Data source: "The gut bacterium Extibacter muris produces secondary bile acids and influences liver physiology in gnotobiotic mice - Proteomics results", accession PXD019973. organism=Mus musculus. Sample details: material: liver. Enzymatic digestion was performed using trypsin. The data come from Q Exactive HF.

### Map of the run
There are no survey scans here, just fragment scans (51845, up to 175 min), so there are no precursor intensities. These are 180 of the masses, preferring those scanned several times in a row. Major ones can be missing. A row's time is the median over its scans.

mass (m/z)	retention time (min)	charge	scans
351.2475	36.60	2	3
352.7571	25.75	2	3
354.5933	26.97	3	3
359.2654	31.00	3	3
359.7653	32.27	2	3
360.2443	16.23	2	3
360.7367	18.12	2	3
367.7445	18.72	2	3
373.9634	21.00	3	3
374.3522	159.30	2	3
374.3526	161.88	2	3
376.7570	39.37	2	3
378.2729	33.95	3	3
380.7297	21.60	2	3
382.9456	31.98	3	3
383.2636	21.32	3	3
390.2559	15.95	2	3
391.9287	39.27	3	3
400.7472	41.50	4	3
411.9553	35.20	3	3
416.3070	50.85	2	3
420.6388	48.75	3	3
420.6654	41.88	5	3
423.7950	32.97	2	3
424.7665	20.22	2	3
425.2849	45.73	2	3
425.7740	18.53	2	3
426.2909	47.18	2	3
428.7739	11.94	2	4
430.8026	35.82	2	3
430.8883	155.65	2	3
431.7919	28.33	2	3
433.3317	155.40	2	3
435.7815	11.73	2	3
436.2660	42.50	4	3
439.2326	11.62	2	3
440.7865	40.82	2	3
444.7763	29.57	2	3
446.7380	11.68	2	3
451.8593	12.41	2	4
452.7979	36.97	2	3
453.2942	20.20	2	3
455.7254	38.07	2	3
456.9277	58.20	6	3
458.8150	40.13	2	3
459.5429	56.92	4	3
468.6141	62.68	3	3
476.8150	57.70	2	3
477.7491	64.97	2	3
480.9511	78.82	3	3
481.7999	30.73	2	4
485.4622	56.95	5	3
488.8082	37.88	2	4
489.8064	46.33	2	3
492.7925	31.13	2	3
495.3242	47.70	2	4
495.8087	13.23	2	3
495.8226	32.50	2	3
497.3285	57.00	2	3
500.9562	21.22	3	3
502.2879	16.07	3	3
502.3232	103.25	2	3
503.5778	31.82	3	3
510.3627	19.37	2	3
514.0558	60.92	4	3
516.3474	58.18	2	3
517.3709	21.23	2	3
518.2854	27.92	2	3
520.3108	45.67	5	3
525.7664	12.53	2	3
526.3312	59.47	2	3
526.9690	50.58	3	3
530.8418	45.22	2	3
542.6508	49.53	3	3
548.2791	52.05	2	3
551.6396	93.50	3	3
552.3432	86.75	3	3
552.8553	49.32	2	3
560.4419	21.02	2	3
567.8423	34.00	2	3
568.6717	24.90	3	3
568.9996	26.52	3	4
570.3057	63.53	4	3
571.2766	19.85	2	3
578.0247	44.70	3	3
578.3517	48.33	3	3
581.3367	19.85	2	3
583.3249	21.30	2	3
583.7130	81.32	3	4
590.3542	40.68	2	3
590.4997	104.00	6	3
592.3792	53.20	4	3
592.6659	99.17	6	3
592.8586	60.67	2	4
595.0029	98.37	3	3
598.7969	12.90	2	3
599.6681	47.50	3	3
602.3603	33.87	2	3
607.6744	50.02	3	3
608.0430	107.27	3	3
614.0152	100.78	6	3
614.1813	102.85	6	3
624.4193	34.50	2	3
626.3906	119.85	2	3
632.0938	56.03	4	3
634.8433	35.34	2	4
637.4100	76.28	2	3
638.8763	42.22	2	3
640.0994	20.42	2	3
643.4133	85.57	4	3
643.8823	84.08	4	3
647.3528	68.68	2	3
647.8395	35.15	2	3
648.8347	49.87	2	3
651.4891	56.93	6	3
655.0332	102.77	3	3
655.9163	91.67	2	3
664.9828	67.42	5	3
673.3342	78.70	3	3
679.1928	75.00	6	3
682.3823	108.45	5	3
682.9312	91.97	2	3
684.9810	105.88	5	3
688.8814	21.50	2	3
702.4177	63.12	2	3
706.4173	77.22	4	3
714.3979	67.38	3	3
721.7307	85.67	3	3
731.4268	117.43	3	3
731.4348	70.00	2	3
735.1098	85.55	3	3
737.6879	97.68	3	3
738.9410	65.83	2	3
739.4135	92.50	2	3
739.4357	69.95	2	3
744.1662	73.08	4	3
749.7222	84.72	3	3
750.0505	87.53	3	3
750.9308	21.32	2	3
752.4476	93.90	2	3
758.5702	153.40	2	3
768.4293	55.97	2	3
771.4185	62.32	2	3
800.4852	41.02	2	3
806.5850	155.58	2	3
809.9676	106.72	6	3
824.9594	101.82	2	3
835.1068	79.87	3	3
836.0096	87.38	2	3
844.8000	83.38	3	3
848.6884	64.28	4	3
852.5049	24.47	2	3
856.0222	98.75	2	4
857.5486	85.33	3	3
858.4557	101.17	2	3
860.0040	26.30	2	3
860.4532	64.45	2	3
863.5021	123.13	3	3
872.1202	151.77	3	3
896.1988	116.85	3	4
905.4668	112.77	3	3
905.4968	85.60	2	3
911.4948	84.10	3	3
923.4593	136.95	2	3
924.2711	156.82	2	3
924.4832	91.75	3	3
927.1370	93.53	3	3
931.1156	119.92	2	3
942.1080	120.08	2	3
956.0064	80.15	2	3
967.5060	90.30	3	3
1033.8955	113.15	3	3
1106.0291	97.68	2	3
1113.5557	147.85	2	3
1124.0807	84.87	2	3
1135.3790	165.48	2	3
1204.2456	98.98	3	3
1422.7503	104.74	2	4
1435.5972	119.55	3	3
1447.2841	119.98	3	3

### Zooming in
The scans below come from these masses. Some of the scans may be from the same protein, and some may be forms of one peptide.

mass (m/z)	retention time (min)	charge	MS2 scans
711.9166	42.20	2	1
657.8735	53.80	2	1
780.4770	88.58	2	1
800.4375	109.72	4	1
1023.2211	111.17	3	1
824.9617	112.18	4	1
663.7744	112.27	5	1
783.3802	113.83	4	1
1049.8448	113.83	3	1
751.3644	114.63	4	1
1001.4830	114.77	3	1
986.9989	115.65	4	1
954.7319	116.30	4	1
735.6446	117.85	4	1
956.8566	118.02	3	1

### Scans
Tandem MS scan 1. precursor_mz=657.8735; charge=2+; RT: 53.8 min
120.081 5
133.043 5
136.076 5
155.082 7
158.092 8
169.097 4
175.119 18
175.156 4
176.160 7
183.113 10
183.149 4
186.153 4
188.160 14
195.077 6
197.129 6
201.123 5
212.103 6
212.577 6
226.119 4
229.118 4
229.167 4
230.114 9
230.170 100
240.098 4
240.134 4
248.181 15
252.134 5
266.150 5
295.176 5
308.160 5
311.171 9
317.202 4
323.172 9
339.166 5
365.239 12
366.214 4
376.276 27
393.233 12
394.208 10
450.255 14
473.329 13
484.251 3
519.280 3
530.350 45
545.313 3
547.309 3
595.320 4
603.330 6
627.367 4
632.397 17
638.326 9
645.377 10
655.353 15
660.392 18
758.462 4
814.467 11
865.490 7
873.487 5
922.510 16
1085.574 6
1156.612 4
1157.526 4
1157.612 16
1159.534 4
Possible identities:
#1 [TMT6plex]-YGPLPGPAASR (99%)
From: Protein transport protein Sec16A (Sec16a, E9QAT4)
What each peak is:
mz,ion
136.08,imm(Y)
158.09,y1-NH3
175.12,y1
212.10,internal AAS-H2O
226.12,internal GPA
230.11,internal AAS
230.17,intact tag
240.13,internal PAA
252.13,internal PGP
323.17,internal PGPA
365.24,a1
393.23,b1
394.21,internal PGPAA
450.26,b2
484.25,y5-NH3
547.31,b3
632.40,a4
638.33,y7-NH3
655.35,y7
660.39,b4
814.47,b6
865.49,y9
922.51,y10

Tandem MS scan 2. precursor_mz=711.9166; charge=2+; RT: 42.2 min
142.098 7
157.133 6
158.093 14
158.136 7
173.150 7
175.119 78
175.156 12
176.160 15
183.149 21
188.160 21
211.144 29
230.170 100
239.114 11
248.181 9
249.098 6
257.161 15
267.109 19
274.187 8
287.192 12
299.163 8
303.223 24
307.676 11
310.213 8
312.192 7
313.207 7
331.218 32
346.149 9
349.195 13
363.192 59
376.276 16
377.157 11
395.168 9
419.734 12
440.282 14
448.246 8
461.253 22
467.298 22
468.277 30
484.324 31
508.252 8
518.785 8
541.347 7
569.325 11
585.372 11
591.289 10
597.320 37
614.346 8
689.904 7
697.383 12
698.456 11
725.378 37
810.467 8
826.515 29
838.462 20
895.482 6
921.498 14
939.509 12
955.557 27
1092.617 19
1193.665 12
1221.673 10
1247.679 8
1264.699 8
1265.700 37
Possible identities:
#1 [TMT6plex]-THEQLTPLVR (99%)
From: Apolipoprotein A-II (Apoa2, Q6LD55)
What each peak is:
mz,ion
158.09,y1-NH3
175.12,y1
183.15,internal PL-CO
211.14,internal PL
230.17,intact tag
239.11,internal HE-CO
249.10,internal HE-H2O
257.16,y2-NH3
267.11,internal HE
274.19,y2
303.22,a1
310.21,internal PLV
312.19,internal LTP
331.22,b1
377.16,internal HEQ-H2O
395.17,internal HEQ
419.73,b5 2+
440.28,a2
461.25,b6-H2O 2+
467.30,y4-NH3
468.28,b2
484.32,y4
508.25,internal HEQL
518.79,b7 2+
569.33,a3
585.37,y5
597.32,b3
697.38,a4
698.46,y6
725.38,b4
810.47,a5
826.52,y7
838.46,b5
921.50,b6-H2O
939.51,b6
955.56,y8
1092.62,y9

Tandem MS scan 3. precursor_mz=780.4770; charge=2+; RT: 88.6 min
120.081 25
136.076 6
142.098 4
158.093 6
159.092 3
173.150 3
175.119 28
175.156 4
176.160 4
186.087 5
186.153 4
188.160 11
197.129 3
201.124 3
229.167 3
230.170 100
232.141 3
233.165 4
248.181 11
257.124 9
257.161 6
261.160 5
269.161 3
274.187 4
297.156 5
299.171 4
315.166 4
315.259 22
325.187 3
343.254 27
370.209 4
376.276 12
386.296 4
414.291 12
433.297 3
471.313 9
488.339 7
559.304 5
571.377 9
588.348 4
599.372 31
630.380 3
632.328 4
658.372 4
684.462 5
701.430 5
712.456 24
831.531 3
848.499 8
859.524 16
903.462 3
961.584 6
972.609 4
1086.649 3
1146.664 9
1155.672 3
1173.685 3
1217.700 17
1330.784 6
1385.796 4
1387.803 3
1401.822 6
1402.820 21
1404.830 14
Possible identities:
#1 [TMT6plex]-LAGQIFLGGSIVR (99%)
From: Methanethiol oxidase (Selenbp1, P17563)
What each peak is:
mz,ion
120.08,imm(F)
158.09,y1-NH3
175.12,y1
186.09,internal GQ
201.12,internal SI
230.17,intact tag
233.17,internal IF-CO
257.12,internal AGQ
257.16,y2-NH3
261.16,internal IF
274.19,y2
299.17,internal GQI
315.17,internal LGGS
315.26,a1
343.25,b1
370.21,internal AGQI
386.30,a2
414.29,b2
471.31,b3
571.38,a4
588.35,y6
599.37,b4
684.46,a5
701.43,y7
712.46,b5
831.53,a6
848.50,y8
859.52,b6
961.58,y9
972.61,b7
1086.65,b9
1146.66,y11
1155.67,b10-H2O
1173.69,b10
1217.70,y12

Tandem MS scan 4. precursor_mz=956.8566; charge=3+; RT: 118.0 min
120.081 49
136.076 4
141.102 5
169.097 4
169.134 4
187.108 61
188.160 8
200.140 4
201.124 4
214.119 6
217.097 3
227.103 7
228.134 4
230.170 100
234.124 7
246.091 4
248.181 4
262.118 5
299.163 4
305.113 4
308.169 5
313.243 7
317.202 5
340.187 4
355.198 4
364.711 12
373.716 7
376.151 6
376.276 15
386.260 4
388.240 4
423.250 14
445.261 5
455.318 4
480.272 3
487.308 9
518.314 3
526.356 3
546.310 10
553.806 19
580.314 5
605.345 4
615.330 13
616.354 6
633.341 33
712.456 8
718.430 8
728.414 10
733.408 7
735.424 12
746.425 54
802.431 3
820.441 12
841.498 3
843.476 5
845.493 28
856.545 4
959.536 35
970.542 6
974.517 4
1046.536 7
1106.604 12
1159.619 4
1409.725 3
Possible identities:
#1 [TMT6plex]-SAGTSLVNFFSSLMNLEEK[TMT6plex]PAPA (90%)
From: Apolipoprotein A-II (Apoa2, Q6LD55)
What each peak is:
mz,ion
120.08,imm(F)
169.10,y2-H2O
187.11,y2
200.14,internal NL-CO
201.12,internal SL
214.12,internal VN
228.13,internal NL
230.17,intact tag
234.12,internal NF-CO
246.09,internal MN
262.12,internal NF
317.20,b1
355.20,y4
388.24,b2
445.26,b3
455.32,internal K[TMT6plex]P
487.31,internal EK[TMT6plex]
518.31,a4
526.36,internal K[TMT6plex]PA
546.31,b4
605.35,a5
615.33,b5-H2O
616.35,internal EEK[TMT6plex]
633.34,b5
712.46,y5
718.43,a6
728.41,b6-H2O
746.43,b6
841.50,y6
845.49,b7
959.54,b8
970.54,y7
1106.60,b9
1409.73,b12-H2O

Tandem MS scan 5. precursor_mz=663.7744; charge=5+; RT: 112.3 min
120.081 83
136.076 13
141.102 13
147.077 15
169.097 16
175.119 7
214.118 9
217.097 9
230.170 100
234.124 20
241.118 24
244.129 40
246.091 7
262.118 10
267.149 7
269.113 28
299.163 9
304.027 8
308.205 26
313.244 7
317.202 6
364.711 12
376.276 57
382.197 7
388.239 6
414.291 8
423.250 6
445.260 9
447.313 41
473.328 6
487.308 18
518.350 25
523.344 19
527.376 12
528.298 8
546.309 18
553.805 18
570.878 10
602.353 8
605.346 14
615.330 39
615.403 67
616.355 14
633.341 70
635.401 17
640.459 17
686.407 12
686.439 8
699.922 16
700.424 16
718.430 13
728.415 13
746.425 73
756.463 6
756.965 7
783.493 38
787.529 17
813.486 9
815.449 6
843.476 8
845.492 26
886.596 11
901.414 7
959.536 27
Possible identities:
#1 [TMT6plex]-SAGTSLVNFFSSLM[Oxidation]NLEEK[TMT6plex]PAPAAK[TMT6plex] as its M+2 isotope (90%)
From: Apolipoprotein A-II (Apoa2, Q6LD55)
What each peak is:
mz,ion
120.08,imm(F)
141.10,internal PA-CO
169.10,internal PA
214.12,internal VN
230.17,intact tag
234.12,internal NF-CO
262.12,internal NF
308.21,y4 2+
317.20,b1
376.28,y1
388.24,b2
445.26,b3
447.31,y2
487.31,internal EK[TMT6plex]
518.35,y3
528.30,b4-H2O
546.31,b4
570.88,y7 2+
605.35,a5
615.33,b5-H2O
615.40,y4
616.36,internal EEK[TMT6plex]
633.34,b5
635.40,y8 2+
686.44,y5
699.92,y9 2+
700.42,y9 2+ isotope
718.43,a6
728.42,b6-H2O
746.43,b6
756.46,y10 2+
756.97,y10 2+ isotope
783.49,y6
813.49,y11 2+
845.49,b7
959.54,b8

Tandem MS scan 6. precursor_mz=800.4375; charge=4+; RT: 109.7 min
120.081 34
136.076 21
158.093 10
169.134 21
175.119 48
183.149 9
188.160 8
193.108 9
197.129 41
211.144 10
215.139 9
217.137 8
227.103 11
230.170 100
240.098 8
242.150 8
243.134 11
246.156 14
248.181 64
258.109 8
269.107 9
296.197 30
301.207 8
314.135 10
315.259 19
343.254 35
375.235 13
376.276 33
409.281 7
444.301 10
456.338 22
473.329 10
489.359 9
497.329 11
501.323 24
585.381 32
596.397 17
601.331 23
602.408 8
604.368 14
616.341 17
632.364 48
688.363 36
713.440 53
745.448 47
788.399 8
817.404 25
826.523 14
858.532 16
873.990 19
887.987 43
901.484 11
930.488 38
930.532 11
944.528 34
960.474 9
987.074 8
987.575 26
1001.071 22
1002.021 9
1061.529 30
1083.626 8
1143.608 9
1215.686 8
Possible identities:
#1 [TMT6plex]-LLEQLQEIGQEK[TMT6plex]EQ[Deamidated]LTQDLQEAR (45%)
#2 [TMT6plex]-LLEQLQEIGQ[Deamidated]EK[TMT6plex]EQLTQDLQEAR (40%)
#3 [TMT6plex]-LLEQLQEIGQEK[TMT6plex]EQLTQDLQEAR as its M+1 isotope (10%)
From: GRIP1-associated protein 1 (Gripap1, Q8VD04)
What each peak is for the first candidate:
mz,ion
158.09,y1-NH3
175.12,y1
230.17,intact tag
246.16,y2
315.26,a1
343.25,b1
456.34,b2
585.38,b3
616.34,y5
713.44,b4
826.52,b5
960.47,y8
1002.02,y15 2+
1083.63,b7

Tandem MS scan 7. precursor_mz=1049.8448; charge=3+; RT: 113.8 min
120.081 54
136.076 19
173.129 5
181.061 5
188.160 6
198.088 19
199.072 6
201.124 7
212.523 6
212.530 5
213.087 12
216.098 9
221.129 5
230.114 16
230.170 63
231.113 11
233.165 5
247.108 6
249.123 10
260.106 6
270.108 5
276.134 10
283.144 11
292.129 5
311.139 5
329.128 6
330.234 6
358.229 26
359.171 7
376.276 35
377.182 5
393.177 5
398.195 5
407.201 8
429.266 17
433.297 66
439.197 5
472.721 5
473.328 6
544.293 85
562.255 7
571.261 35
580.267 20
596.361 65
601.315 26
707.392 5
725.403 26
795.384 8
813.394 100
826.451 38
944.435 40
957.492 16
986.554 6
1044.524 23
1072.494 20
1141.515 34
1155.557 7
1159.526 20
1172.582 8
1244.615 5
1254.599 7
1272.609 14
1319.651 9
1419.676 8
Possible identities:
#1 [TMT6plex]-QADGPDMQSLFTQYFQSM[Oxidation]TEYGK[TMT6plex] as its M+1 isotope (85%)
From: Apolipoprotein A-II (Apoa2, Q6LD55)
What each peak is:
mz,ion
120.08,imm(F)
136.08,imm(Y)
173.13,internal SL-CO
198.09,internal QS-H2O
201.12,internal SL
213.09,internal PD
216.10,internal QS
221.13,internal FT-CO
230.11,internal TQ
230.17,intact tag
231.11,internal FT-H2O
249.12,internal FT
260.11,internal MQ
270.11,internal DGP
276.13,internal FQ
283.14,internal YF-CO
292.13,internal QY
311.14,internal YF
330.23,a1
358.23,b1
359.17,internal FTQ-H2O
376.28,y1
377.18,internal FTQ
393.18,internal TQY
429.27,b2
433.30,y2
439.20,internal QYF
544.29,b3
596.36,y3
601.32,b4
707.39,y4-H2O
725.40,y4
795.38,b6-H2O
813.39,b6
826.45,y5
944.44,b7
1072.49,b8
1141.52,b9-H2O
1159.53,b9
1244.62,a10
1254.60,b10-H2O
1272.61,b10
1419.68,b11

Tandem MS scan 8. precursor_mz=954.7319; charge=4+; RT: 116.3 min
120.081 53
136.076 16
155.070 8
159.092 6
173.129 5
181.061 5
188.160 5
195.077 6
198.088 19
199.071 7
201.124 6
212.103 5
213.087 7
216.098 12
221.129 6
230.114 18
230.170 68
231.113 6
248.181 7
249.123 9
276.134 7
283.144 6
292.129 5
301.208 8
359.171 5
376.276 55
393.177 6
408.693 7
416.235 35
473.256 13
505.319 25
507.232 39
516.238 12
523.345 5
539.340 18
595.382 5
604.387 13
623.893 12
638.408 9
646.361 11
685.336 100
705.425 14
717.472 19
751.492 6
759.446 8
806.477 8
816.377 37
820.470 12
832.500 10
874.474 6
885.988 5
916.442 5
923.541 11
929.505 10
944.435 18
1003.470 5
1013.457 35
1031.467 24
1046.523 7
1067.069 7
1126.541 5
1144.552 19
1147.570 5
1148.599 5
Possible identities:
#1 [TMT6plex]-ADGPDMQSLFTQYFQSMTEYGK[TMT6plex]DLVEK[TMT6plex] (99%)
From: Apolipoprotein A-II (Apoa2, Q6LD55)
What each peak is:
mz,ion
120.08,imm(F)
136.08,imm(Y)
173.13,internal SL-CO
198.09,internal QS-H2O
201.12,internal SL
212.10,internal TQ-H2O
213.09,internal PD
216.10,internal QS
221.13,internal FT-CO
230.11,internal TQ
230.17,intact tag
231.11,internal FT-H2O
249.12,internal FT
276.13,internal FQ
292.13,internal QY
301.21,b1
376.28,y1
393.18,internal TQY
416.24,b2
473.26,b3
505.32,y2
595.38,y6 2+
604.39,y3
623.89,y7 2+
685.34,b5
705.43,y8 2+
717.47,y4
816.38,b6
820.47,y10 2+
832.50,y5
885.99,y11 2+
916.44,a7
929.51,y12 2+
944.44,b7
1003.47,a8
1013.46,b8-H2O
1031.47,b8
1067.07,y14 2+
1126.54,b9-H2O
1144.55,b9
1148.60,y15 2+

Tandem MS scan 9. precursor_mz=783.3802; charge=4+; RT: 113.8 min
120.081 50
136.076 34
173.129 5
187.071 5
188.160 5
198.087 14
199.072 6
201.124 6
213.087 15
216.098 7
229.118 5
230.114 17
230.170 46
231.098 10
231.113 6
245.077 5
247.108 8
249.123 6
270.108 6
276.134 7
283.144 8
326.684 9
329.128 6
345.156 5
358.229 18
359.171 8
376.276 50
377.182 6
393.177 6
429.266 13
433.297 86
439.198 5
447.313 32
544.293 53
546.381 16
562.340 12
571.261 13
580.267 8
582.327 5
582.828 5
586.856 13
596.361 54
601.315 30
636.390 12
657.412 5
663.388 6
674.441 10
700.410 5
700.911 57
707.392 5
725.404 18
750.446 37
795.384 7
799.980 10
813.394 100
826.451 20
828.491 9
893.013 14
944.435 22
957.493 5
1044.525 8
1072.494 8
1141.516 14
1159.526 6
Possible identities:
#1 [TMT6plex]-QADGPDMQSLFTQYFQSMTEYGK[TMT6plex] (99%)
From: Apolipoprotein A-II (Apoa2, Q6LD55)
What each peak is:
mz,ion
120.08,imm(F)
136.08,imm(Y)
173.13,internal SL-CO
187.07,internal AD
198.09,internal QS-H2O
201.12,internal SL
213.09,internal PD
216.10,internal QS
230.11,internal TQ
230.17,intact tag
231.10,internal TE
231.11,internal FT-H2O
249.12,internal FT
270.11,internal DGP
276.13,internal FQ
358.23,b1
359.17,internal FTQ-H2O
376.28,y1
377.18,internal FTQ
393.18,internal TQY
429.27,b2
433.30,y2
439.20,internal QYF
544.29,b3
596.36,y3
601.32,b4
707.39,y4-H2O
725.40,y4
795.38,b6-H2O
813.39,b6
826.45,y5
944.44,b7
957.49,y6
1044.53,y7
1072.49,b8
1141.52,b9-H2O
1159.53,b9

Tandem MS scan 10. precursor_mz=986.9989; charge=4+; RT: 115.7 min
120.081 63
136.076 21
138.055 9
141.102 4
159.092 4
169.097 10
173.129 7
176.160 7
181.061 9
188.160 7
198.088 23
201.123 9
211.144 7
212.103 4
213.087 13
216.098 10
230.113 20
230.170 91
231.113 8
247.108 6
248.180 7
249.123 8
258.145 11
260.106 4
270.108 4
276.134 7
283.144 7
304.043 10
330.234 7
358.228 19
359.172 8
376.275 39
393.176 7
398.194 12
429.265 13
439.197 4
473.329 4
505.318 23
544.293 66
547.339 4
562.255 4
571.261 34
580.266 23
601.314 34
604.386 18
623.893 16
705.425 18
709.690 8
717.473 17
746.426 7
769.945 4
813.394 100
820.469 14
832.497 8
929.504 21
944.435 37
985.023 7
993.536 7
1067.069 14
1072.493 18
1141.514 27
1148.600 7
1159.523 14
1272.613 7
Possible identities:
#1 [TMT6plex]-QADGPDMQSLFTQYFQSMTEYGK[TMT6plex]DLVEK[TMT6plex] as its M+1 isotope (98%)
From: Apolipoprotein A-II (Apoa2, Q6LD55)
What each peak is:
mz,ion
120.08,imm(F)
136.08,imm(Y)
173.13,internal SL-CO
198.09,internal QS-H2O
201.12,internal SL
212.10,internal TQ-H2O
213.09,internal PD
216.10,internal QS
230.11,internal TQ
230.17,intact tag
231.11,internal FT-H2O
249.12,internal FT
260.11,internal MQ
270.11,internal DGP
276.13,internal FQ
330.23,a1
358.23,b1
376.28,y1
393.18,internal TQY
429.27,b2
439.20,internal QYF
505.32,y2
544.29,b3
601.31,b4
604.39,y3
623.89,y7 2+
705.43,y8 2+
717.47,y4
769.95,y9 2+
813.39,b6
820.47,y10 2+
832.50,y5
929.50,y12 2+
944.44,b7
985.02,y13-NH3 2+
993.54,y13 2+
1067.07,y14 2+
1072.49,b8
1141.51,b9-H2O
1148.60,y15 2+
1159.52,b9
1272.61,b10

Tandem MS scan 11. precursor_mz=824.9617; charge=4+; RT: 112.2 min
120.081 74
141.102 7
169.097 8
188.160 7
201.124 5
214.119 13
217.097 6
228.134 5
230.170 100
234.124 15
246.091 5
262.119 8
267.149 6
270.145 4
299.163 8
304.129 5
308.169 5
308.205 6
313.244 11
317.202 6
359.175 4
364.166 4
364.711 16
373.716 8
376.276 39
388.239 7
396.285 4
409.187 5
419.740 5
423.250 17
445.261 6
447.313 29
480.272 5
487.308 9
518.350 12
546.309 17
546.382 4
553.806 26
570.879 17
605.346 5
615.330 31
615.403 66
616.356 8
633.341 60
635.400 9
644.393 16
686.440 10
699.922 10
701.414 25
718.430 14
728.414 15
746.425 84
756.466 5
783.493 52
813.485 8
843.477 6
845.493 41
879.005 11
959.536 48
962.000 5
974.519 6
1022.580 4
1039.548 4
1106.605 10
Against scan 4, the neutral mass is about 428.27 Da heavier. Shared peaks include scan 4's b2, b3, b4, b5, b6, b7, b8 and b9.
Possible identities:
#1 [TMT6plex]-SAGTSLVNFFSSLMNLEEK[TMT6plex]PAPAAK[TMT6plex] (99%)
From: Apolipoprotein A-II (Apoa2, Q6LD55)
What each peak is:
mz,ion
120.08,imm(F)
141.10,internal PA-CO
169.10,internal PA
201.12,internal SL
214.12,internal VN
228.13,internal NL
230.17,intact tag
234.12,internal NF-CO
246.09,internal MN
262.12,internal NF
308.21,y4 2+
317.20,b1
359.18,internal LMN
376.28,y1
388.24,b2
409.19,internal NFF
445.26,b3
447.31,y2
487.31,internal EK[TMT6plex]
518.35,y3
546.31,b4
570.88,y7 2+
605.35,a5
615.33,b5-H2O
615.40,y4
633.34,b5
635.40,y8 2+
686.44,y5
699.92,y9 2+
718.43,a6
728.41,b6-H2O
746.43,b6
756.47,y10 2+
783.49,y6
813.49,y11 2+
845.49,b7
879.01,y12 2+
959.54,b8
1022.58,y15 2+
1106.61,b9

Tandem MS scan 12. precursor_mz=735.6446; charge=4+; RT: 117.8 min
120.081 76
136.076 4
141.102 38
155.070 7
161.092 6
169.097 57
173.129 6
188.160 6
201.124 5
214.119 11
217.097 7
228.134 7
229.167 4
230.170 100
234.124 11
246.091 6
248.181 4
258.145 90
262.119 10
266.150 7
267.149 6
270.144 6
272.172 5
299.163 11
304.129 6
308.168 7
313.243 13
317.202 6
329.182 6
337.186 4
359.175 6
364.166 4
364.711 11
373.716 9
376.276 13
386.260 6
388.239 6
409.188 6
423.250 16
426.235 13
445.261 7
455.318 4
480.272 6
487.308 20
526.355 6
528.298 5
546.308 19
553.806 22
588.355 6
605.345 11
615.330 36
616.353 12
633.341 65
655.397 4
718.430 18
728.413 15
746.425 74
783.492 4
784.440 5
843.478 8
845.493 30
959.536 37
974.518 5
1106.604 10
Compared with scan 4, the neutral mass is about 71.00 Da heavier. Shared peaks include scan 4's b2, b3, b4, b5, b6, b7, b8 and b9.
Possible identities:
#1 [TMT6plex]-SAGTSLVNFFSSLMNLEEK[TMT6plex]PAPAA (99%)
From: Apolipoprotein A-II (Apoa2, Q6LD55)
What each peak is:
mz,ion
120.08,imm(F)
141.10,internal PA-CO
161.09,y2
169.10,internal PA
173.13,internal SL-CO
201.12,internal SL
214.12,internal VN
228.13,internal NL
230.17,intact tag
234.12,internal NF-CO
246.09,internal MN
258.15,y3
262.12,internal NF
266.15,internal PAP
317.20,b1
329.18,y4
337.19,internal PAPA
359.18,internal LMN
388.24,b2
409.19,internal NFF
426.24,y5
445.26,b3
455.32,internal K[TMT6plex]P
487.31,internal EK[TMT6plex]
526.36,internal K[TMT6plex]PA
528.30,b4-H2O
546.31,b4
605.35,a5
615.33,b5-H2O
616.35,internal EEK[TMT6plex]
633.34,b5
655.40,internal EK[TMT6plex]PA
718.43,a6
728.41,b6-H2O
746.43,b6
783.49,y6
845.49,b7
959.54,b8
1106.60,b9

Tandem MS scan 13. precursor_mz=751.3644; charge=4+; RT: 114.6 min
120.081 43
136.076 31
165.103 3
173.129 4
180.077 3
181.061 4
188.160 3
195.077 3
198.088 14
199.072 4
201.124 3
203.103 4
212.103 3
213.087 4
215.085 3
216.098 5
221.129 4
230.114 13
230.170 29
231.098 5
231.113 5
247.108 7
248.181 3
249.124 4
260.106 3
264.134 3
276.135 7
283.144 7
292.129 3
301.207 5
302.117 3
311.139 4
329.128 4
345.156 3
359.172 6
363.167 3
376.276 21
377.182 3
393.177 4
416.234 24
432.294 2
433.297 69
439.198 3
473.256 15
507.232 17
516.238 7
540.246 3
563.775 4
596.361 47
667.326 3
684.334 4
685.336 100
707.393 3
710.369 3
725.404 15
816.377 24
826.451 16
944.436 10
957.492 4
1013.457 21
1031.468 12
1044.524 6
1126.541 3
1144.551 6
Against scan 9, the neutral mass is about 128.06 Da lighter. The peaks in common include scan 9's y1, y2, y3, y4, y5, y6 and y7. Moved by the same mass: that scan's b2 to 301.21 (b1 here), b3 to 416.23 (b2 here), b4 to 473.26 (b3 here), b6 to 685.34 (b5 here), b7 to 816.38 (b6 here).
Possible identities:
#1 [TMT6plex]-ADGPDMQSLFTQYFQSMTEYGK[TMT6plex] (99%)
From: Apolipoprotein A-II (Apoa2, Q6LD55)
What each peak is:
mz,ion
120.08,imm(F)
136.08,imm(Y)
173.13,internal SL-CO
198.09,internal QS-H2O
201.12,internal SL
203.10,internal TE-CO
212.10,internal TQ-H2O
213.09,internal PD
216.10,internal QS
221.13,internal FT-CO
230.11,internal TQ
230.17,intact tag
231.10,internal TE
231.11,internal FT-H2O
249.12,internal FT
260.11,internal MQ
264.13,internal QY-CO
276.14,internal FQ
283.14,internal YF-CO
292.13,internal QY
301.21,b1
311.14,internal YF
345.16,internal FQS-H2O
359.17,internal FTQ-H2O
363.17,internal FQS
376.28,y1
377.18,internal FTQ
393.18,internal TQY
416.23,b2
433.30,y2
439.20,internal QYF
473.26,b3
540.25,internal FTQY
596.36,y3
667.33,b5-H2O
685.34,b5
707.39,y4-H2O
725.40,y4
816.38,b6
826.45,y5
944.44,b7
957.49,y6
1013.46,b8-H2O
1031.47,b8
1044.52,y7
1126.54,b9-H2O
1144.55,b9

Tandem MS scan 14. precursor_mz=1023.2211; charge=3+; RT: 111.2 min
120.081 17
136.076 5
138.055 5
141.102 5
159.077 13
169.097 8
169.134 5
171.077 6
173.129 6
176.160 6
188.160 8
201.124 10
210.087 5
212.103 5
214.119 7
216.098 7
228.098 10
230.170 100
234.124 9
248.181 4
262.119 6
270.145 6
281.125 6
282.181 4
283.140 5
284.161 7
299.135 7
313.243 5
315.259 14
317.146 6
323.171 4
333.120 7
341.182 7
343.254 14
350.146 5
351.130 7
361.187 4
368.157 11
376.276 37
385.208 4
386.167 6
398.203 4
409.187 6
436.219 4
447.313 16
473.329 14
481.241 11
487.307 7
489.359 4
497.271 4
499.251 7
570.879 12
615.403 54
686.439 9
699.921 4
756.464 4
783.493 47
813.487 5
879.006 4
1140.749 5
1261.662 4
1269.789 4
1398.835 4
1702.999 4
Relative to scan 11, this peptide measures about 229.18 Da lighter. Shared peaks include scan 11's y4, y5, y6, y7 2+, y9 2+, y10 2+, y11 2+ and y12 2+.
Possible identities:
#1 SAGTSLVNFFSSLMNLEEK[TMT6plex]PAPAAK[TMT6plex] (99%)
From: Apolipoprotein A-II (Apoa2, Q6LD55)
What each peak is:
mz,ion
120.08,imm(F)
141.10,internal PA-CO
159.08,b2
169.10,internal PA
173.13,internal SL-CO
201.12,internal SL
214.12,internal VN
216.10,b3
230.17,intact tag
234.12,internal NF-CO
262.12,internal NF
299.14,b4-H2O
317.15,b4
361.19,internal VNF
376.28,y1
386.17,b5-H2O
409.19,internal NFF
447.31,y2
487.31,internal EK[TMT6plex]
499.25,b6-H2O
570.88,y7 2+
615.40,y4
686.44,y5
699.92,y9 2+
756.46,y10 2+
783.49,y6
813.49,y11 2+
879.01,y12 2+
1140.75,y7
1269.79,y8
1398.84,y9

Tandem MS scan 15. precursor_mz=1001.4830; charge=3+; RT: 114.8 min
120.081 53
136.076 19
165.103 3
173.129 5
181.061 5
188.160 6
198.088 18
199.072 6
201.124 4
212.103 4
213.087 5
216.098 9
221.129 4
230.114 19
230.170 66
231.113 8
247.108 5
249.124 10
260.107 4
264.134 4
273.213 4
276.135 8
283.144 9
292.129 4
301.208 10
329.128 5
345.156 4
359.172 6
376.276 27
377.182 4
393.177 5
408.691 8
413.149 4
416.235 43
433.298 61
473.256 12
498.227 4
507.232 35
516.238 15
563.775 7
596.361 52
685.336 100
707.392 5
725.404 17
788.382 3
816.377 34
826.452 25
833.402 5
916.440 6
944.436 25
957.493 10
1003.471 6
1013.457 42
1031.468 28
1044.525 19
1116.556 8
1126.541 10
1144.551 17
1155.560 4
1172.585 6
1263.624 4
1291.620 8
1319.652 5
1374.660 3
The same neutral mass as scan 13, at another charge and at about the same time. Recurring here: scan 13's b9, y1, y2, y3, y4, y5, y6 and y7.
Possible identities:
#1 [TMT6plex]-ADGPDMQSLFTQYFQSMTEYGK[TMT6plex] (99%)
From: Apolipoprotein A-II (Apoa2, Q6LD55)
What each peak is:
mz,ion
120.08,imm(F)
136.08,imm(Y)
173.13,internal SL-CO
198.09,internal QS-H2O
201.12,internal SL
212.10,internal TQ-H2O
213.09,internal PD
216.10,internal QS
221.13,internal FT-CO
230.11,internal TQ
230.17,intact tag
231.11,internal FT-H2O
249.12,internal FT
260.11,internal MQ
264.13,internal QY-CO
273.21,a1
276.14,internal FQ
292.13,internal QY
301.21,b1
359.17,internal FTQ-H2O
376.28,y1
377.18,internal FTQ
393.18,internal TQY
416.24,b2
433.30,y2
473.26,b3
596.36,y3
685.34,b5
707.39,y4-H2O
725.40,y4
788.38,a6
816.38,b6
826.45,y5
916.44,a7
944.44,b7
957.49,y6
1003.47,a8
1013.46,b8-H2O
1031.47,b8
1044.53,y7
1116.56,a9
1126.54,b9-H2O
1144.55,b9
1155.56,y8-NH3
1172.59,y8
1263.62,a10
1291.62,b10
1319.65,y9
1374.66,b11-H2O

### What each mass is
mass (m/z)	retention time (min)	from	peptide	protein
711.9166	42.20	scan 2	[TMT6plex]-THEQLTPLVR	Apoa2
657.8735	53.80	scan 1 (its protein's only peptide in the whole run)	[TMT6plex]-YGPLPGPAASR	Sec16a (rests on one peptide)
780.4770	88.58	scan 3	[TMT6plex]-LAGQIFLGGSIVR	Selenbp1
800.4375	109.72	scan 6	[TMT6plex]-LLEQLQEIGQEK[TMT6plex]EQ[Deamidated]LTQDLQEAR (modification uncertain)	Gripap1
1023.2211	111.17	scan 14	SAGTSLVNFFSSLMNLEEK[TMT6plex]PAPAAK[TMT6plex]	Apoa2
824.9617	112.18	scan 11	[TMT6plex]-SAGTSLVNFFSSLMNLEEK[TMT6plex]PAPAAK[TMT6plex]	Apoa2
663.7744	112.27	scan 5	[TMT6plex]-SAGTSLVNFFSSLM[Oxidation]NLEEK[TMT6plex]PAPAAK[TMT6plex] as its M+2 isotope	Apoa2
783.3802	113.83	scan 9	[TMT6plex]-QADGPDMQSLFTQYFQSMTEYGK[TMT6plex]	Apoa2
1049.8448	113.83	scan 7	[TMT6plex]-QADGPDMQSLFTQYFQSM[Oxidation]TEYGK[TMT6plex] as its M+1 isotope	Apoa2
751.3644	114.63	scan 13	[TMT6plex]-ADGPDMQSLFTQYFQSMTEYGK[TMT6plex]	Apoa2
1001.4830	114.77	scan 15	[TMT6plex]-ADGPDMQSLFTQYFQSMTEYGK[TMT6plex]	Apoa2
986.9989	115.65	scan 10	[TMT6plex]-QADGPDMQSLFTQYFQSMTEYGK[TMT6plex]DLVEK[TMT6plex] as its M+1 isotope	Apoa2
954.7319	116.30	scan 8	[TMT6plex]-ADGPDMQSLFTQYFQSMTEYGK[TMT6plex]DLVEK[TMT6plex]	Apoa2
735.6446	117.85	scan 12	[TMT6plex]-SAGTSLVNFFSSLMNLEEK[TMT6plex]PAPAA	Apoa2
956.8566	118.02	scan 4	[TMT6plex]-SAGTSLVNFFSSLMNLEEK[TMT6plex]PAPA	Apoa2

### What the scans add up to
- Scans 2, 4, 5, 7, 8, 9, 10, 11, 12, 13, 14 and 15: 8 peptides of Apolipoprotein A-II (Apoa2, Q6LD55). These scans cover residues 24-51 and 68-102 of its 102 residues.